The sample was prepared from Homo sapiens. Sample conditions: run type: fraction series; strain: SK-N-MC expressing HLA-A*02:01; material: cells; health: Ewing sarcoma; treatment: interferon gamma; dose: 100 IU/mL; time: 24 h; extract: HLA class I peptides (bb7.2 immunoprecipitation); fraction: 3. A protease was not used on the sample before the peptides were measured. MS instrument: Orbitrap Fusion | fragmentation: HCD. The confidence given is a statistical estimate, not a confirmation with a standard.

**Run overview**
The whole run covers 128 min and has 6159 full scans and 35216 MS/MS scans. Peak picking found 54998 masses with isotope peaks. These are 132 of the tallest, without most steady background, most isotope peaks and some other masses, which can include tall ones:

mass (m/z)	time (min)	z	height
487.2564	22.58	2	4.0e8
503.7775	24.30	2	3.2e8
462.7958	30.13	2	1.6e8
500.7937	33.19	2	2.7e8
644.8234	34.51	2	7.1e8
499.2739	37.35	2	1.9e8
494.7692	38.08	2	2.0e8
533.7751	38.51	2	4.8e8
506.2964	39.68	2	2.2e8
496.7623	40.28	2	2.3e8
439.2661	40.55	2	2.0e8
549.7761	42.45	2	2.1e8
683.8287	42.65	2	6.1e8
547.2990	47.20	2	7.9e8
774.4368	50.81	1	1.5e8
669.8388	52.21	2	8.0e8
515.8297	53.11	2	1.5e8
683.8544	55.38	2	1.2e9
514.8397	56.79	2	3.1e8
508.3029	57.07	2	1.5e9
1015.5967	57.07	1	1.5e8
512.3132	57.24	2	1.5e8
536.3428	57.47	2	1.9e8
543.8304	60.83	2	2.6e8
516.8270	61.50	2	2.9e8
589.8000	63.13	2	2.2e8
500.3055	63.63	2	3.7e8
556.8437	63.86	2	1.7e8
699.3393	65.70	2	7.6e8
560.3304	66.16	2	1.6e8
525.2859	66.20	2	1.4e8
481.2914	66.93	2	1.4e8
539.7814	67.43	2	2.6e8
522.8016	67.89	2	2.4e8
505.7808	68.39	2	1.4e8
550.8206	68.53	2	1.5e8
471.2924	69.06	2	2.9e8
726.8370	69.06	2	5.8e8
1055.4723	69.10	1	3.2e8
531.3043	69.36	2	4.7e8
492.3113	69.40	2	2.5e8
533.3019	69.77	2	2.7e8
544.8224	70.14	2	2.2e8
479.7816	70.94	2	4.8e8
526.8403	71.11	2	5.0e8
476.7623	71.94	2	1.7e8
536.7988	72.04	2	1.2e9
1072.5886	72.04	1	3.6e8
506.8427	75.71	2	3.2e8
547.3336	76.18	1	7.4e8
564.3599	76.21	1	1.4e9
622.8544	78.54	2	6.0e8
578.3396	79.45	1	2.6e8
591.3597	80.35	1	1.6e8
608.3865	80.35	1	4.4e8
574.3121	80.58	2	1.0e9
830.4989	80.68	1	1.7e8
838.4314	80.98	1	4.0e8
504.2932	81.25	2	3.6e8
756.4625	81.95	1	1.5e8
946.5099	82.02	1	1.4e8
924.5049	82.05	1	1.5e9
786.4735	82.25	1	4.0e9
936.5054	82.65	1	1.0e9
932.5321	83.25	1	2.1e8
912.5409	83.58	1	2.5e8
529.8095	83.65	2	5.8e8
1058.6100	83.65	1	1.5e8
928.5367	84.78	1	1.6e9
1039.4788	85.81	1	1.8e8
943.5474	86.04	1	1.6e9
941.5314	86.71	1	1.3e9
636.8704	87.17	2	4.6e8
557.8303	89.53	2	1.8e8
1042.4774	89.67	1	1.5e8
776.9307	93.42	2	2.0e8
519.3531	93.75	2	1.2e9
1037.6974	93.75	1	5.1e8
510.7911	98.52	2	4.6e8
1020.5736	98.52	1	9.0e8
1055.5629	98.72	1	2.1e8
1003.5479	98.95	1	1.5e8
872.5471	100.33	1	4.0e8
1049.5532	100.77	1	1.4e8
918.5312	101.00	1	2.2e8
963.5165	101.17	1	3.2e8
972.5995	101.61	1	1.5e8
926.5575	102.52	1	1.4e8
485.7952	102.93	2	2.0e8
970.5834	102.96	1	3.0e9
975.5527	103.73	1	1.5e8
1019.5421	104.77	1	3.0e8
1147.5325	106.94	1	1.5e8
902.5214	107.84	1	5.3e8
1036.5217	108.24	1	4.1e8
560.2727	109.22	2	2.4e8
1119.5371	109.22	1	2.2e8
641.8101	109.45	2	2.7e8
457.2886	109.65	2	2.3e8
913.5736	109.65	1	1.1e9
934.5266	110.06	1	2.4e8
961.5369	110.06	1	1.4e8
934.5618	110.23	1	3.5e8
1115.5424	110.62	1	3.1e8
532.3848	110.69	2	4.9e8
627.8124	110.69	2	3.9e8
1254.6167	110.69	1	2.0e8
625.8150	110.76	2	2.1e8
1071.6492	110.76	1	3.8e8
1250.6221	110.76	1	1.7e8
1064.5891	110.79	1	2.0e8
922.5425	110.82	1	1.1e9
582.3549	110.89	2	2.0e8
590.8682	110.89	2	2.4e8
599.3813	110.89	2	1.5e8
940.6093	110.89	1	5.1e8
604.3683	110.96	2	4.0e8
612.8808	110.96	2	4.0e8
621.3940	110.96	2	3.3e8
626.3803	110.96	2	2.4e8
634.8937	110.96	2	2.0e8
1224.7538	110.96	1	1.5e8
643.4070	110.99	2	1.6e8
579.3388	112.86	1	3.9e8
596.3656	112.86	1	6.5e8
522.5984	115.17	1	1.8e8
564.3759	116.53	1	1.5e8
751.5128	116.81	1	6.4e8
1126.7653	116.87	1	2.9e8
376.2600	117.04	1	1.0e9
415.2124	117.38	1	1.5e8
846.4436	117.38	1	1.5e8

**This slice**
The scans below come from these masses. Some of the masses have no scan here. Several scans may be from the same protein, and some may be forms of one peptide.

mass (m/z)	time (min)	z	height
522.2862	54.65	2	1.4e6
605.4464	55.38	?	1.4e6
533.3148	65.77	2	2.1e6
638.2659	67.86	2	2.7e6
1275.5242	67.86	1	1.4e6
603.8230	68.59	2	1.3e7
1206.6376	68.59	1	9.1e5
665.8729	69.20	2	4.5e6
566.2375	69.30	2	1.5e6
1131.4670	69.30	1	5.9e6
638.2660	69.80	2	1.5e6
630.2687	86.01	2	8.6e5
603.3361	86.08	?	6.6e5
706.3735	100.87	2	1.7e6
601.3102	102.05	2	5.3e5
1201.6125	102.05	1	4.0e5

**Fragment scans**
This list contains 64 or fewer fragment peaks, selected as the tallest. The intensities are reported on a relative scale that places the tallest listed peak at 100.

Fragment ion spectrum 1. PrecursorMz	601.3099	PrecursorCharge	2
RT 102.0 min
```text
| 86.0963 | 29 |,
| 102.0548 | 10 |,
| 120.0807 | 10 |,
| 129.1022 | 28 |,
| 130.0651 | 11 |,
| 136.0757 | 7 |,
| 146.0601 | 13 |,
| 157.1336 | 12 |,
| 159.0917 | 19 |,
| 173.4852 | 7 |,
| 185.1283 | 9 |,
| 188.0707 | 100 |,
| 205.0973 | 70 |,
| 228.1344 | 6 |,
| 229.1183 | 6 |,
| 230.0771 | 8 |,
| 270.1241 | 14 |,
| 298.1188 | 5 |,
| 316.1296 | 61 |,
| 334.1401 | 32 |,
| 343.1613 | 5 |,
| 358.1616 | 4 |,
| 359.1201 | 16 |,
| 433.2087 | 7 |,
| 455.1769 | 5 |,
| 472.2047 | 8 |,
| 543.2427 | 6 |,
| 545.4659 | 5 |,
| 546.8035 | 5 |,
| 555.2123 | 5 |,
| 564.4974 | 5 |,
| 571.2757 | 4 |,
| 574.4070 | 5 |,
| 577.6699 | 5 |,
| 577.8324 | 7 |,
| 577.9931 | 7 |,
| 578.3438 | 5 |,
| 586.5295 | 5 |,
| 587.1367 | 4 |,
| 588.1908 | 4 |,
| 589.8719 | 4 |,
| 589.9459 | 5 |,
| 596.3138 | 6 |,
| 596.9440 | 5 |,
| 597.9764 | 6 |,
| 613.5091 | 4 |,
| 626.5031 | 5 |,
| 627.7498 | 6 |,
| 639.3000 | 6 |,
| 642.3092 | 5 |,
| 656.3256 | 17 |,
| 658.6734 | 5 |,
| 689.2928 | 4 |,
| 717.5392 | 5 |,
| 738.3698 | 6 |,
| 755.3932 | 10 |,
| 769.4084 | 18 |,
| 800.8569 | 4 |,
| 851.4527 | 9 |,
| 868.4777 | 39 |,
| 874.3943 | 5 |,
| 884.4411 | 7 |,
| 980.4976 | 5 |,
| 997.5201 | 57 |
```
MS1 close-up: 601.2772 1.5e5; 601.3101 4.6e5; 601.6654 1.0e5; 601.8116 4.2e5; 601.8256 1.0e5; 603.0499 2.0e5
Fragment assignments: 86.0963 -> imm(L/I), 102.0548 -> imm(E), 157.1336 -> a2, 159.0917 -> imm(W), 185.1283 -> b2, 205.0973 -> y1, 228.1344 -> internal IN, 229.1183 -> internal VE, 230.0771 -> internal ND, 316.1296 -> y2-H2O, 334.1401 -> y2, 343.1613 -> internal IND, 358.1616 -> internal DEL, 359.1201 -> internal NDE, 433.2087 -> y3, 472.2047 -> internal INDE, 639.3000 -> b6-NH3, 656.3256 -> b6, 769.4084 -> b7, 851.4527 -> b8-NH3, 868.4777 -> b8, 980.4976 -> b9-NH3, 997.5201 -> b9
Best match: ALINDELVEW
Confidence: very strong
From: Signal transducer and activator of transcription 1-alpha/beta (STAT1, P42224)

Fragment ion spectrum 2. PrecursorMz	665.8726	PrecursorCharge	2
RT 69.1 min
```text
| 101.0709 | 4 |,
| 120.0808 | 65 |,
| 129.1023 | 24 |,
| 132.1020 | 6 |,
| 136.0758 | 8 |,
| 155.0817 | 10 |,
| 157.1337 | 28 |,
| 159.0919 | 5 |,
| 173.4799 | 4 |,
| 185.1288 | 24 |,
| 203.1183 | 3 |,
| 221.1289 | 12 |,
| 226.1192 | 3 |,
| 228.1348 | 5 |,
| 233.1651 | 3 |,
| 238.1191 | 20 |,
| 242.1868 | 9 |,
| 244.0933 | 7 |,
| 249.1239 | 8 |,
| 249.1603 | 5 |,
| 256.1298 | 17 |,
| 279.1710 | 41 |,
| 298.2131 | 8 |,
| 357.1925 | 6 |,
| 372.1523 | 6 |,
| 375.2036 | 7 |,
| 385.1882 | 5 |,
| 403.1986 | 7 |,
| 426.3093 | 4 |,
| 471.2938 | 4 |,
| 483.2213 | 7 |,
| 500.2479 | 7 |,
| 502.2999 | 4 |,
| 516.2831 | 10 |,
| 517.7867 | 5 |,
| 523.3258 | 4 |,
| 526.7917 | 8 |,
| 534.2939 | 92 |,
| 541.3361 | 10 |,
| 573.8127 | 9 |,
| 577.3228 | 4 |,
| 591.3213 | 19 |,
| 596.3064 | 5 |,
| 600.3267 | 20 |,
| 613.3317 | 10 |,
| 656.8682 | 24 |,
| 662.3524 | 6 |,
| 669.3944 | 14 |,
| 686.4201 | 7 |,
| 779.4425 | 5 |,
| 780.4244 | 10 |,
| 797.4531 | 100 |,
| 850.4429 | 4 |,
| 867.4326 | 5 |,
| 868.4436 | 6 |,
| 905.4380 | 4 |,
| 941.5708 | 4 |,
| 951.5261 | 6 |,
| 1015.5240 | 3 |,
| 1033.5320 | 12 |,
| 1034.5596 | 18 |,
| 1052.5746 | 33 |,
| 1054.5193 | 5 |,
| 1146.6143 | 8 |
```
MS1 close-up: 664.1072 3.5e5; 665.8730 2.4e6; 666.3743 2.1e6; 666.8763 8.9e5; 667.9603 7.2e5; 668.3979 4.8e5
Fragment assignments: 101.0709 -> imm(Q), 120.0808 -> imm(F), 132.1020 -> y1, 155.0817 -> internal PG, 157.1337 -> a2, 185.1288 -> b2, 221.1289 -> internal TF-CO, 226.1192 -> internal QP, 238.1191 -> internal PGT-H2O, 242.1868 -> internal LK, 244.0933 -> internal DQ, 249.1239 -> internal TF, 256.1298 -> internal PGT, 279.1710 -> y2, 298.2131 -> b3, 372.1523 -> internal DQQ, 403.1986 -> internal PGTF, 426.3093 -> b4, 500.2479 -> internal KDQQ, 516.2831 -> y5-H2O, 517.7867 -> b10-H2O(2+), 523.3258 -> b5-H2O, 526.7917 -> b10(2+), 534.2939 -> y5, 541.3361 -> b5, 573.8127 -> y10(2+), 591.3213 -> b11-H2O(2+), 600.3267 -> b11(2+), 656.8682 -> parent-H2O(2+), 662.3524 -> y6, 669.3944 -> b6, 779.4425 -> b7-H2O, 780.4244 -> b7-NH3, 797.4531 -> b7, 905.4380 -> y8, 951.5261 -> b9, 1015.5240 -> y9-H2O, 1033.5320 -> y9, 1034.5596 -> b10-H2O, 1052.5746 -> b10, 1146.6143 -> y10
Best match: ALLKDQQPGTFL
Confidence: very strong
From: Signal transducer and activator of transcription 1-alpha/beta (STAT1, P42224)

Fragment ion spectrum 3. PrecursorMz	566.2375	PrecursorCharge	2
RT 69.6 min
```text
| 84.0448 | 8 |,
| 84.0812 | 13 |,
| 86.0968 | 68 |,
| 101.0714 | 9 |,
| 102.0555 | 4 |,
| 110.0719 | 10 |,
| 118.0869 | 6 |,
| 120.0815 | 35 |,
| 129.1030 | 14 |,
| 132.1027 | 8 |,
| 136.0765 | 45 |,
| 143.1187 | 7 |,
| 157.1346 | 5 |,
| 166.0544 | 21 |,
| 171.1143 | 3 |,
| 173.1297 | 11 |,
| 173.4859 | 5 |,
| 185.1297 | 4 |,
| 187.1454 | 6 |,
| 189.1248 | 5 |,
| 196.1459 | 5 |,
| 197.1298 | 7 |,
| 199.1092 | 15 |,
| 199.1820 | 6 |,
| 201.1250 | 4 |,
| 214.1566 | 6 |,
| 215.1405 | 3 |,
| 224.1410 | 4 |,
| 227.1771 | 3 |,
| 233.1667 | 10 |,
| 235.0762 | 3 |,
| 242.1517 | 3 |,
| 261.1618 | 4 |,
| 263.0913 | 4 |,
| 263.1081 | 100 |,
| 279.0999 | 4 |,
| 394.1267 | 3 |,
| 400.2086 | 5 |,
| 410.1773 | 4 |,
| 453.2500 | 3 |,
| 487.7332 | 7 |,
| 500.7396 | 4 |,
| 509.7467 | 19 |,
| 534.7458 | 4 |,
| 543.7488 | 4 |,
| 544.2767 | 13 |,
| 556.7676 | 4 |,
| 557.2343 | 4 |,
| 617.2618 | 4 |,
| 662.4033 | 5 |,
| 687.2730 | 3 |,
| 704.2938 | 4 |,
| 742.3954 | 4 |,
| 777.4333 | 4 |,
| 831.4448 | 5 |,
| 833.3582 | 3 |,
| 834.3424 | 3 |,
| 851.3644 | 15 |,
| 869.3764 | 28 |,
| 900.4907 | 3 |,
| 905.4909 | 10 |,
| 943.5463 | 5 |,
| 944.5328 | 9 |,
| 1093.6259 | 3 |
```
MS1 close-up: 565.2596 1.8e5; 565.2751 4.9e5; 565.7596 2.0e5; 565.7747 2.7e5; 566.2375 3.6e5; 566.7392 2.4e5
Fragment assignments: 84.0448 -> imm(Q-NH3), 86.0968 -> imm(L/I), 101.0714 -> a1, 102.0555 -> y1-CH4SO, 120.0815 -> imm(F), 136.0765 -> imm(Y), 166.0544 -> y1, 199.1092 -> y2-CH4SO, 214.1566 -> a2, 224.1410 -> b2-H2O, 242.1517 -> b2, 263.1081 -> y2, 279.0999 -> internal YD, 394.1267 -> internal YDD, 410.1773 -> y3, 557.2343 -> parent-H2O(2+), 617.2618 -> b5-H2O, 704.2938 -> b6-H2O, 851.3644 -> b7-H2O, 869.3764 -> b7
Best match: QLYDDSFPM(+15.99)
Confidence: very strong
From: Signal transducer and activator of transcription 1-alpha/beta (STAT1, P42224)

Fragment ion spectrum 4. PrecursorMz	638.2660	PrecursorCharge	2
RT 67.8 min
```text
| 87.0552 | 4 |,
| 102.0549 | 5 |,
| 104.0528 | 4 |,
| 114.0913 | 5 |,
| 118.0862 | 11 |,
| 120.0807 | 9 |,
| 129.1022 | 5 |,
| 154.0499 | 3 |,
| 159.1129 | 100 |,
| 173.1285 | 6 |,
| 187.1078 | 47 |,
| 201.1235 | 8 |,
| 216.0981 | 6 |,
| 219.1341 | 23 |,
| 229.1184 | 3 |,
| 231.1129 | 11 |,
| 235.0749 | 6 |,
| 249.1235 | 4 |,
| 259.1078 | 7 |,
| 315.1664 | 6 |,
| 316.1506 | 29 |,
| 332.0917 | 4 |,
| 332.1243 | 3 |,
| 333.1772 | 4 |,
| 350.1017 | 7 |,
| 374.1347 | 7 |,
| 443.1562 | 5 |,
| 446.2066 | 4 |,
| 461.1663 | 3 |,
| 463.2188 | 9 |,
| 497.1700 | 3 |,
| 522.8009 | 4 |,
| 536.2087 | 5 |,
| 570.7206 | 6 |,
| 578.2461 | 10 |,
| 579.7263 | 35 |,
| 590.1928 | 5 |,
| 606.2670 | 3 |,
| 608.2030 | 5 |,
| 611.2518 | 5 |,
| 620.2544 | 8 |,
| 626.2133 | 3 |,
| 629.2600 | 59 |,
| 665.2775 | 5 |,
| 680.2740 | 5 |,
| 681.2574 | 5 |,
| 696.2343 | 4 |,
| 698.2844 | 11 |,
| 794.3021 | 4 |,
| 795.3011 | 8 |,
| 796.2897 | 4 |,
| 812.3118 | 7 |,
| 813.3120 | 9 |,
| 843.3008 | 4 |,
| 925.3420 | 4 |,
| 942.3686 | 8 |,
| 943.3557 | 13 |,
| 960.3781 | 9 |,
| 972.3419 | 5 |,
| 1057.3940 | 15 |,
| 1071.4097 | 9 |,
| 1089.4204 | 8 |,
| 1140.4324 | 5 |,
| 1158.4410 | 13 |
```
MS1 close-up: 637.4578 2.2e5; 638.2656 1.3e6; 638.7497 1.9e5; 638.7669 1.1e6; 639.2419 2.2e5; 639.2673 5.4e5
Fragment assignments: 87.0552 -> imm(N), 102.0549 -> imm(E), 104.0528 -> imm(M), 118.0862 -> y1, 120.0807 -> imm(F), 159.1129 -> a2, 187.1078 -> b2, 201.1235 -> y2-H2O, 216.0981 -> internal NT, 219.1341 -> y2, 229.1184 -> internal VE, 235.0749 -> internal SM(+15.99), 315.1664 -> y3-H2O, 316.1506 -> b3, 332.0917 -> internal DSM(+15.99)-H2O, 333.1772 -> y3, 350.1017 -> internal DSM(+15.99), 446.2066 -> y4-H2O, 463.2188 -> b4, 497.1700 -> internal FDSM(+15.99), 578.2461 -> b5, 606.2670 -> parent-CH4SO(2+), 611.2518 -> y5, 629.2600 -> parent-H2O(2+), 665.2775 -> b6, 680.2740 -> y6-H2O, 681.2574 -> y6-NH3, 698.2844 -> y6, 794.3021 -> b7-H2O, 795.3011 -> y7-H2O, 796.2897 -> y7-NH3, 812.3118 -> b7, 813.3120 -> y7, 925.3420 -> b8-H2O, 942.3686 -> y8-H2O, 943.3557 -> b8, 960.3781 -> y8, 1057.3940 -> b9, 1071.4097 -> y9-H2O, 1089.4204 -> y9, 1140.4324 -> b10-H2O, 1158.4410 -> b10
Best match: SVEFDSM(+15.99)MNTV
Confidence: very strong
From: Signal transducer and activator of transcription 1-alpha/beta (STAT1, P42224)

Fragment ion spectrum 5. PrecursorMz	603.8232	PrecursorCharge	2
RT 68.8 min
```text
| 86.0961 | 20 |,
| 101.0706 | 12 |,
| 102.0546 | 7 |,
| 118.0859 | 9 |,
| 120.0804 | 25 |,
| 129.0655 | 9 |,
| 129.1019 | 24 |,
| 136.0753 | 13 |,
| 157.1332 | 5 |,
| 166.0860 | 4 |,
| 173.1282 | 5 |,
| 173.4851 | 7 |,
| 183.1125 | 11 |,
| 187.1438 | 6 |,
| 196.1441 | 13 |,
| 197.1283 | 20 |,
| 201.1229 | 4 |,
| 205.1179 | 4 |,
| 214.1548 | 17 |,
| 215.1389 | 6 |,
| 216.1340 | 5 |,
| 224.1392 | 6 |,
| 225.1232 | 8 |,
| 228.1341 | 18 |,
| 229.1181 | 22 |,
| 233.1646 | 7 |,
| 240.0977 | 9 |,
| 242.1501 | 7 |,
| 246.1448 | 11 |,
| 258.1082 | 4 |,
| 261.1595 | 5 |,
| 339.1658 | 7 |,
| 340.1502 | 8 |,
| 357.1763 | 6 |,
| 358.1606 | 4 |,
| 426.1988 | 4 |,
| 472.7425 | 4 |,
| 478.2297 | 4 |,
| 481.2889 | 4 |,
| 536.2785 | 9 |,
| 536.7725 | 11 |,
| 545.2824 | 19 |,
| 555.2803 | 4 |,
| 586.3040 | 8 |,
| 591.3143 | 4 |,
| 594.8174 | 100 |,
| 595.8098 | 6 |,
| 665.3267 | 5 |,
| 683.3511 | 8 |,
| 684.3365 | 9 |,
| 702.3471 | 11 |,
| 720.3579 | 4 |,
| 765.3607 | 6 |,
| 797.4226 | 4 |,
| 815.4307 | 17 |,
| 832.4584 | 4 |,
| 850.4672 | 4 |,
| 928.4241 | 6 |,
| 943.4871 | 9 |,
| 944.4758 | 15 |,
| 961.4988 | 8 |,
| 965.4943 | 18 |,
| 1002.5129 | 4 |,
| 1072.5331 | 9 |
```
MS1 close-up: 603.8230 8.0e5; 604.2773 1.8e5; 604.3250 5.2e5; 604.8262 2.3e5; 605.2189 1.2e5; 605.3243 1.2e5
Fragment assignments: 86.0961 -> imm(L/I), 101.0706 -> a1, 102.0546 -> imm(E), 118.0859 -> y1, 120.0804 -> imm(F), 214.1548 -> a2, 216.1340 -> internal SK, 224.1392 -> b2-H2O, 225.1232 -> b2-NH3, 228.1341 -> y2-H2O, 229.1181 -> y2-NH3, 233.1646 -> internal FL-CO, 240.0977 -> internal EQ-H2O, 242.1501 -> b2, 246.1448 -> y2, 258.1082 -> internal EQ, 261.1595 -> internal FL, 339.1658 -> b3-H2O, 340.1502 -> b3-NH3, 357.1763 -> b3, 358.1606 -> y3-NH3, 426.1988 -> b4-H2O, 472.7425 -> b8-NH3(2+), 478.2297 -> internal DSKF, 536.2785 -> b9-H2O(2+), 536.7725 -> b9-NH3(2+), 545.2824 -> b9(2+), 555.2803 -> b5-NH3, 594.8174 -> parent-H2O(2+), 702.3471 -> b6-NH3, 815.4307 -> b7-NH3, 832.4584 -> b7, 850.4672 -> y7, 943.4871 -> b8-H2O, 944.4758 -> b8-NH3, 961.4988 -> b8, 965.4943 -> y8, 1072.5331 -> b9-NH3
Best match: QLDSKFLEQV
Confidence: very strong
From: Signal transducer and activator of transcription 1-alpha/beta (STAT1, P42224)

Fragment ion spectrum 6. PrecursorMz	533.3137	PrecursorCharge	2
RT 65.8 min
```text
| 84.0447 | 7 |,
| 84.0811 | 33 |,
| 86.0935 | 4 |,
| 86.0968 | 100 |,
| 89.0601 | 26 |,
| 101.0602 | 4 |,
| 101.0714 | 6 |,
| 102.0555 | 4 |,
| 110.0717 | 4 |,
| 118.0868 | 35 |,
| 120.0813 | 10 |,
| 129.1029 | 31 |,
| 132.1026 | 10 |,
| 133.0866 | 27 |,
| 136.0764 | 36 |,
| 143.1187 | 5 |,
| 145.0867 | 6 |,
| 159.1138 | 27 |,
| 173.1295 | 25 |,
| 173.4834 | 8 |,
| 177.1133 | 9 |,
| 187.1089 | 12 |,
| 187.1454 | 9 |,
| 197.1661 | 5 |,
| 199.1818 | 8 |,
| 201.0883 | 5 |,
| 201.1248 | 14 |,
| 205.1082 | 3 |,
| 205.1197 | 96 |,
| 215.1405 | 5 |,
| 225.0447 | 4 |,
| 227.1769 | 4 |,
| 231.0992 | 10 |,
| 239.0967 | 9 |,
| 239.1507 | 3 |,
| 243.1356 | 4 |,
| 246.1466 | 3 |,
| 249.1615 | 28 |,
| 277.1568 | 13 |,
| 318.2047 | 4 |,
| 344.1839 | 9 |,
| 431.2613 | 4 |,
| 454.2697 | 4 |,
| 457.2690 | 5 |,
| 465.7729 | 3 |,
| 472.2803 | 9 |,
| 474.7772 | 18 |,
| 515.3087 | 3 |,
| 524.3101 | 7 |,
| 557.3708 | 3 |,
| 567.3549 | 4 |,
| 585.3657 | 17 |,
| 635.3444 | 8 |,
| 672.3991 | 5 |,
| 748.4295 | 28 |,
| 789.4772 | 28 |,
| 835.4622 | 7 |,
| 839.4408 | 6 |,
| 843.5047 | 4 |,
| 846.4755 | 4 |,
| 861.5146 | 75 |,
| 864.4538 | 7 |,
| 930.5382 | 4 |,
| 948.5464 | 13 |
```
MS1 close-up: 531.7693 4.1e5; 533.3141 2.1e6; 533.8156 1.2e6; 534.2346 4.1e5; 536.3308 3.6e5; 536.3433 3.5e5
Fragment assignments: 84.0447 -> imm(E-H2O), 84.0811 -> imm(K-NH3), 86.0968 -> imm(L/I), 102.0555 -> imm(E), 118.0868 -> y1, 136.0764 -> imm(Y), 173.1295 -> internal IS-CO, 187.1089 -> y2-H2O, 199.1818 -> internal LI-CO, 201.1248 -> internal IS, 205.1197 -> y2, 215.1405 -> internal EL-CO, 227.1769 -> internal LI, 231.0992 -> internal TE, 243.1356 -> internal EL, 249.1615 -> a2, 277.1568 -> b2, 318.2047 -> y3, 344.1839 -> internal TEL, 431.2613 -> b7(2+), 457.2690 -> internal TELI, 465.7729 -> b8-H2O(2+), 472.2803 -> internal IKTE, 474.7772 -> b8(2+), 524.3101 -> parent-H2O(2+), 635.3444 -> b5, 748.4295 -> b6, 789.4772 -> y7, 843.5047 -> b7-H2O, 861.5146 -> b7, 930.5382 -> b8-H2O, 948.5464 -> b8
Best match: YIKTELISV
Confidence: very strong
From: Signal transducer and activator of transcription 1-alpha/beta (STAT1, P42224)

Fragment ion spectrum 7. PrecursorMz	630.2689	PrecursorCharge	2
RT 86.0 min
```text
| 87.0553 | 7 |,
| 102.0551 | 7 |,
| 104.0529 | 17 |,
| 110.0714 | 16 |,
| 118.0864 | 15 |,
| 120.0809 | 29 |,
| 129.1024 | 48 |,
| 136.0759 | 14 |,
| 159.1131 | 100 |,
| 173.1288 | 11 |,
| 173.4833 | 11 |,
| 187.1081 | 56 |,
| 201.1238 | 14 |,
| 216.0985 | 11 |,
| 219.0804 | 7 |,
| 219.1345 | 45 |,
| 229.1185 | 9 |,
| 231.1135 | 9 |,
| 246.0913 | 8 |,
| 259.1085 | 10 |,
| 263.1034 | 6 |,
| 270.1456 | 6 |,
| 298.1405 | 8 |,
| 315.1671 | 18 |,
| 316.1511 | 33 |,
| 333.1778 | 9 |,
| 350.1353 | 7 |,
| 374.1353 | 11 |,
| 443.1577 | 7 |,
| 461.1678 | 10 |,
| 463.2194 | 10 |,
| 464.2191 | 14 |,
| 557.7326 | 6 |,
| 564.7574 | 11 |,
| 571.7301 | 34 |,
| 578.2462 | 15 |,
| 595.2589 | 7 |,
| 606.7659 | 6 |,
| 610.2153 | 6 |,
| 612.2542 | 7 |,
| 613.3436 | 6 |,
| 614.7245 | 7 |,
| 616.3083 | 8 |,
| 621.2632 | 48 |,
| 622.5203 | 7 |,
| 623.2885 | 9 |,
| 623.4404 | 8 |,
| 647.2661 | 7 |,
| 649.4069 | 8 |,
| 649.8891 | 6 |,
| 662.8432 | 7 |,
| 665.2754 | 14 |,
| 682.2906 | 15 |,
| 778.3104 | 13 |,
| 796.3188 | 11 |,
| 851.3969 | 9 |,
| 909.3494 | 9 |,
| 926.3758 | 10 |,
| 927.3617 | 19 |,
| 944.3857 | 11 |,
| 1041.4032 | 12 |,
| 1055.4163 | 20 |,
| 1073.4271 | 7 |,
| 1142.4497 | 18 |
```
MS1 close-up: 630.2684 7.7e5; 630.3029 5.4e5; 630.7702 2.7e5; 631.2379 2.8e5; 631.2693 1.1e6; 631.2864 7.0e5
Compared with scan 4, this peptide measures about 15.99 Da lighter. Shared peaks include that scan's b2, b3, b4, b5, b6, y1, y2 and y3. Moved by the same mass: scan 4's b7 to 796.3188, b8 to 927.3617, b9 to 1041.4032, b10 to 1142.4497, y5 to 595.2589.
Fragment assignments: 87.0553 -> imm(N), 102.0551 -> imm(E), 104.0529 -> imm(M), 118.0864 -> y1, 120.0809 -> imm(F), 159.1131 -> a2, 187.1081 -> b2, 201.1238 -> y2-H2O, 216.0985 -> internal NT, 219.0804 -> internal SM, 219.1345 -> y2, 229.1185 -> internal VE, 246.0913 -> internal MN, 263.1034 -> internal FD, 298.1405 -> b3-H2O, 315.1671 -> y3-H2O, 316.1511 -> b3, 333.1778 -> y3, 350.1353 -> internal FDS, 463.2194 -> b4, 464.2191 -> y4, 578.2462 -> b5, 595.2589 -> y5, 621.2632 -> parent-H2O(2+), 647.2661 -> b6-H2O, 665.2754 -> b6, 682.2906 -> y6, 778.3104 -> b7-H2O, 796.3188 -> b7, 909.3494 -> b8-H2O, 926.3758 -> y8-H2O, 927.3617 -> b8, 944.3857 -> y8, 1041.4032 -> b9, 1055.4163 -> y9-H2O, 1073.4271 -> y9, 1142.4497 -> b10
Best match: SVEFDSMMNTV
Confidence: very strong
From: Signal transducer and activator of transcription 1-alpha/beta (STAT1, P42224)

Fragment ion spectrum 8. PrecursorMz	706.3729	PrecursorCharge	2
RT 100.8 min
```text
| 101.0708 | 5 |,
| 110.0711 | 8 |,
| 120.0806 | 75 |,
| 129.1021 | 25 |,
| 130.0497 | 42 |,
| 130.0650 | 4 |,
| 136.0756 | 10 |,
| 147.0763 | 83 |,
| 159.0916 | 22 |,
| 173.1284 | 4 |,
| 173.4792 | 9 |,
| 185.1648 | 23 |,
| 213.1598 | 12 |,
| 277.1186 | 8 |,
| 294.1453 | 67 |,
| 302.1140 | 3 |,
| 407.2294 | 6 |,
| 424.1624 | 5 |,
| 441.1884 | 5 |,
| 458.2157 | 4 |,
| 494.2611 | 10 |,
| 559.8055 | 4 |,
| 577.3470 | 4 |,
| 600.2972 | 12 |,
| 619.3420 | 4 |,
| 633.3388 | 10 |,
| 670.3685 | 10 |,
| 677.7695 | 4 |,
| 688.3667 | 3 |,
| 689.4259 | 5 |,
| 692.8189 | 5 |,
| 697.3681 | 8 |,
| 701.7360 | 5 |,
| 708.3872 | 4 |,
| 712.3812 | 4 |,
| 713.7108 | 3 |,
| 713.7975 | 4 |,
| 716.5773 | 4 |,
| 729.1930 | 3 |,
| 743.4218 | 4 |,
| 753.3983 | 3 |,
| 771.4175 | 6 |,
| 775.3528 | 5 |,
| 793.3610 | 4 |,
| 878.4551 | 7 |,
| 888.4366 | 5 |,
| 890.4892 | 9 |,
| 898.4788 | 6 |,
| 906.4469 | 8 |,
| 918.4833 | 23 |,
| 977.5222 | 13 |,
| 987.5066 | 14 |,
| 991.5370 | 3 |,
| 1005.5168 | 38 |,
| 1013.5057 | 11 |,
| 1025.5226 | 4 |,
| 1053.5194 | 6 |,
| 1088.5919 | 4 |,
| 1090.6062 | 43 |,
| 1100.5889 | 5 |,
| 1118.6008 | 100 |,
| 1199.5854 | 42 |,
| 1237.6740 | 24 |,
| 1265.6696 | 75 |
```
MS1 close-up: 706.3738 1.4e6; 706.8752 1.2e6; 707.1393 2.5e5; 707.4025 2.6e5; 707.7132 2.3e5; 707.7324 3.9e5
Fragment assignments: 101.0708 -> imm(Q), 120.0806 -> imm(F), 130.0497 -> y1-NH3, 147.0763 -> y1, 159.0916 -> imm(W), 185.1648 -> a2, 213.1598 -> b2, 277.1186 -> y2-NH3, 294.1453 -> y2, 302.1140 -> internal WD, 407.2294 -> y3, 458.2157 -> internal WDR, 494.2611 -> y4, 559.8055 -> b9(2+), 600.2972 -> y9(2+), 633.3388 -> b10(2+), 670.3685 -> b5, 697.3681 -> parent-H2O(2+), 743.4218 -> a6, 753.3983 -> b6-H2O, 771.4175 -> b6, 890.4892 -> a7, 898.4788 -> y7, 918.4833 -> b7, 977.5222 -> a8, 987.5066 -> b8-H2O, 1005.5168 -> b8, 1013.5057 -> y8, 1090.6062 -> a9, 1100.5889 -> b9-H2O, 1118.6008 -> b9, 1199.5854 -> y9, 1237.6740 -> a10, 1265.6696 -> b10
Best match: VLWDRTFSLFQ
Confidence: very strong
From: Signal transducer and activator of transcription 1-alpha/beta (STAT1, P42224)

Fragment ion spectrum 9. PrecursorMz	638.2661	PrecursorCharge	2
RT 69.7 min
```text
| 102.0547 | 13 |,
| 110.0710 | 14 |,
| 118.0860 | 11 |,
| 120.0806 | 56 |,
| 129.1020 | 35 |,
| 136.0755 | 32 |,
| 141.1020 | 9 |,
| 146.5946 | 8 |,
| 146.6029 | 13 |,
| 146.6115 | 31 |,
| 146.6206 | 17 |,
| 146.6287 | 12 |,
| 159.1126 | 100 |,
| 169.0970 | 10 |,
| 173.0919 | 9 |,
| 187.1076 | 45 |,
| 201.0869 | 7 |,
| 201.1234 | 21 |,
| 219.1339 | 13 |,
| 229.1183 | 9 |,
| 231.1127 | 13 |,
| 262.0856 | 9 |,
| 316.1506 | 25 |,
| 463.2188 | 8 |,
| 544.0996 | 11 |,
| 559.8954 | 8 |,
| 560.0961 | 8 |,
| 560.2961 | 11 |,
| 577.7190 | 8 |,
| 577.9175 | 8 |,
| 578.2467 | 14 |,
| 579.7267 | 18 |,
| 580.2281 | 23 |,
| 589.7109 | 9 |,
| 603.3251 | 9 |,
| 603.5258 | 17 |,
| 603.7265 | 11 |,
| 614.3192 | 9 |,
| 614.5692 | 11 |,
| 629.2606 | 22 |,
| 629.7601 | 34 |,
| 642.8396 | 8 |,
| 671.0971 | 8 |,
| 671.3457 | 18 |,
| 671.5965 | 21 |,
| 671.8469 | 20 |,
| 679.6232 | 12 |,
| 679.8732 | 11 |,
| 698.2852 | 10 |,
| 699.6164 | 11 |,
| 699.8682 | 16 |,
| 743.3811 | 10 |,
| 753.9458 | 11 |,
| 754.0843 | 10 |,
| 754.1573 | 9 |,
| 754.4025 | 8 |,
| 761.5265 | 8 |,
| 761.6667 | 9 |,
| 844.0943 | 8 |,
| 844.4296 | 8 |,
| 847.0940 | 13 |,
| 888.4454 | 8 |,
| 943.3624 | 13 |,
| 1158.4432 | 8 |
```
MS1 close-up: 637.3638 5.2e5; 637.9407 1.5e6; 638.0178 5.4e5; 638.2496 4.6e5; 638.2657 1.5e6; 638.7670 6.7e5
Same precursor as scan 4, but 2 min later. Shared peaks include that scan's b3, b4, b5, b8, b10, y1, y2 and y6.
Fragment assignments: 102.0547 -> imm(E), 118.0860 -> y1, 120.0806 -> imm(F), 159.1126 -> a2, 169.0970 -> b2-H2O, 187.1076 -> b2, 201.1234 -> y2-H2O, 219.1339 -> y2, 316.1506 -> b3, 463.2188 -> b4, 578.2467 -> b5, 629.2606 -> parent-H2O(2+), 629.7601 -> parent-H2O(2+)+i, 698.2852 -> y6, 943.3624 -> b8, 1158.4432 -> b10
Best match: SVEFDSM(+15.99)MNTV
Confidence: weak
Other candidates: SVEFDSMM(+15.99)NTV (weak)
These differ only in where the modification sits.
From: Signal transducer and activator of transcription 1-alpha/beta (STAT1, P42224)

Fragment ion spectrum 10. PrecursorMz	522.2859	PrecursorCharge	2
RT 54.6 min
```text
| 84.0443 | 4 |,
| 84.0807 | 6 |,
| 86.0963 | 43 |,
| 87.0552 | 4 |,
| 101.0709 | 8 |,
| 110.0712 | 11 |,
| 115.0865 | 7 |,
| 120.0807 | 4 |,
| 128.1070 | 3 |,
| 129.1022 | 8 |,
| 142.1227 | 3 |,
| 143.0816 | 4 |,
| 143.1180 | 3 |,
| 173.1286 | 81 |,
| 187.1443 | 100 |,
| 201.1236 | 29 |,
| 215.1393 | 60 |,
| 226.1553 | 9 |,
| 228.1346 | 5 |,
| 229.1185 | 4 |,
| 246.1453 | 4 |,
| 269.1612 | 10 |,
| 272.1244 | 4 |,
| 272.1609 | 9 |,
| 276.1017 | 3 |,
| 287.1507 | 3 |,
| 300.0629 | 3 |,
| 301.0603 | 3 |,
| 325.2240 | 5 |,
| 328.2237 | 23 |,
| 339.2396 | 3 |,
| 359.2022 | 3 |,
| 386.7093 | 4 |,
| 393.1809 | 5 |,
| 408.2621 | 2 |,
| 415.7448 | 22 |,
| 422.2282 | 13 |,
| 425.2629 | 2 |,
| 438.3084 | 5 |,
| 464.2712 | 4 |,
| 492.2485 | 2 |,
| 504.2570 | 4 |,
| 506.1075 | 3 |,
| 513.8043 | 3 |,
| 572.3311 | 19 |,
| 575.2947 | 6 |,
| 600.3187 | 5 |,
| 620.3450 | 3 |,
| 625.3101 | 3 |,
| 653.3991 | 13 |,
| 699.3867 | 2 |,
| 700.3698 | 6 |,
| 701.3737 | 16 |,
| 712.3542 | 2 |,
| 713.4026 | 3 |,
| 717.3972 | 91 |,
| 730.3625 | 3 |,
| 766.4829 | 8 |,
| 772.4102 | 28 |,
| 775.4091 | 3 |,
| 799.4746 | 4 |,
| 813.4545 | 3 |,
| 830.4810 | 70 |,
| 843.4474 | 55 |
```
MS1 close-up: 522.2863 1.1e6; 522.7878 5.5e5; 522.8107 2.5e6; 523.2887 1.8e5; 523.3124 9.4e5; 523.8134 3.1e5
Fragment assignments: 84.0443 -> imm(E-H2O), 86.0963 -> imm(L/I), 110.0712 -> imm(H), 120.0807 -> imm(F), 173.1286 -> a2, 201.1236 -> b2, 269.1612 -> y2, 272.1244 -> internal AAE, 272.1609 -> b3, 386.7093 -> y6(2+), 422.2282 -> y7(2+), 425.2629 -> y3, 504.2570 -> internal AEFR, 572.3311 -> y4, 701.3737 -> y5, 772.4102 -> y6, 775.4091 -> b7, 843.4474 -> y7
Best match: SLAAEFRHL
Confidence: very strong
From: Signal transducer and activator of transcription 1-alpha/beta (STAT1, P42224)
Another precursor seems to contribute: TILPKVM(+15.99)QV, 2+, precursor 522.81. Ions: 215.1393 -> b2, 246.1453 -> y2, 328.2237 -> b3, 393.1809 -> y3, 492.2485 -> y4, 620.3450 -> y5, 717.3972 -> y6, 799.4746 -> b7, 830.4810 -> y7

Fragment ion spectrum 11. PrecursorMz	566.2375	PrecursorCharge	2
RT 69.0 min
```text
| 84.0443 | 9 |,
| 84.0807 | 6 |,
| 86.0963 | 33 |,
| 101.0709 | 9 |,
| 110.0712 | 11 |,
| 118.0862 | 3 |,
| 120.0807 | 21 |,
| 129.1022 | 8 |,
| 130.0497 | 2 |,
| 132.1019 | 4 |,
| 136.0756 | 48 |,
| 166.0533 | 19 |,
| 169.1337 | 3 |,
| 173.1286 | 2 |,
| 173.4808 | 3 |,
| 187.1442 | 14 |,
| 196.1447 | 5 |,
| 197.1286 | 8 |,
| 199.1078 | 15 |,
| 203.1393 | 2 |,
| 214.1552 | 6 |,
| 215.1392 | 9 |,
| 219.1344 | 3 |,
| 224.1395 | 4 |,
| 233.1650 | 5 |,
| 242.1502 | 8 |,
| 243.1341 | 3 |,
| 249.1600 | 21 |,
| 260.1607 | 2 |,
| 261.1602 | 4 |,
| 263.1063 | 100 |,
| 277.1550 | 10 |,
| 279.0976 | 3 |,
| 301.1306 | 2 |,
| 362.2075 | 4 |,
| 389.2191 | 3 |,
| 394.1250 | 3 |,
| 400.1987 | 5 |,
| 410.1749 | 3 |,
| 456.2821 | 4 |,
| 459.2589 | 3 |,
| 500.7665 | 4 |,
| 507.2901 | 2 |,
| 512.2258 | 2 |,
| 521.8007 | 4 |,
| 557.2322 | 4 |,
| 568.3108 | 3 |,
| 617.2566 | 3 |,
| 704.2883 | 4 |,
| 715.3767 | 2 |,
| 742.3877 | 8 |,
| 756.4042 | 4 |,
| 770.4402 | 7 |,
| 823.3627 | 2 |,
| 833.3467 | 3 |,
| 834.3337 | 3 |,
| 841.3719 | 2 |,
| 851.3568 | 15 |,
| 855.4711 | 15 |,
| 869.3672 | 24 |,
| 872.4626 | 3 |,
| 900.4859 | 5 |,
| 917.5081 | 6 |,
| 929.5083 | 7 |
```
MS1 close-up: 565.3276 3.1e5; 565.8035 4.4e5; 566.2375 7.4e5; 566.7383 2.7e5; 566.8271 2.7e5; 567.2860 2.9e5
The same precursor as scan 3. Shared peaks include scan 3's b2, b7, y1, y2 and y3.
Fragment assignments: 84.0443 -> imm(Q-NH3), 86.0963 -> imm(L/I), 101.0709 -> a1, 120.0807 -> imm(F), 136.0756 -> imm(Y), 166.0533 -> y1, 199.1078 -> y2-CH4SO, 214.1552 -> a2, 224.1395 -> b2-H2O, 242.1502 -> b2, 249.1600 -> internal LY-CO, 263.1063 -> y2, 277.1550 -> internal LY, 279.0976 -> internal YD, 394.1250 -> internal YDD, 410.1749 -> y3, 557.2322 -> parent-H2O(2+), 617.2566 -> b5-H2O, 704.2883 -> b6-H2O, 841.3719 -> a7, 851.3568 -> b7-H2O, 869.3672 -> b7
Best match: QLYDDSFPM(+15.99)
Confidence: very strong
From: Signal transducer and activator of transcription 1-alpha/beta (STAT1, P42224)

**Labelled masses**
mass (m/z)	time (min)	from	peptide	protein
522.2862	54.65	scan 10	SLAAEFRHL	STAT1
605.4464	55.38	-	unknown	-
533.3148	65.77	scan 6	YIKTELISV	STAT1
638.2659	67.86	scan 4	SVEFDSM(+15.99)MNTV	STAT1
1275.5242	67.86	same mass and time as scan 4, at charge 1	SVEFDSM(+15.99)MNTV	STAT1
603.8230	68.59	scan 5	QLDSKFLEQV	STAT1
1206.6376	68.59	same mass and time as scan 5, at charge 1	QLDSKFLEQV	STAT1
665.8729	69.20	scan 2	ALLKDQQPGTFL	STAT1
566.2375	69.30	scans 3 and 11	QLYDDSFPM(+15.99)	STAT1
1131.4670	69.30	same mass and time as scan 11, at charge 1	QLYDDSFPM(+15.99)	STAT1
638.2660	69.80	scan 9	SVEFDSM(+15.99)MNTV (site uncertain)	STAT1
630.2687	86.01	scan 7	SVEFDSMMNTV	STAT1
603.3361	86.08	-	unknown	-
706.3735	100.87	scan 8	VLWDRTFSLFQ	STAT1
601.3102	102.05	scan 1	ALINDELVEW	STAT1
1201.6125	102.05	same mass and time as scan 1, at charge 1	ALINDELVEW	STAT1

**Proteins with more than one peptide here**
- Scans 1, 2, 3, 4, 5, 6, 7, 8, 9, 10 and 11: 8 peptides of Signal transducer and activator of transcription 1-alpha/beta (STAT1, P42224). These scans cover residues 9-18, 20-28, 230-239, 300-310, 399-407, 589-600, 701-709 and 740-750 of its 750 residues.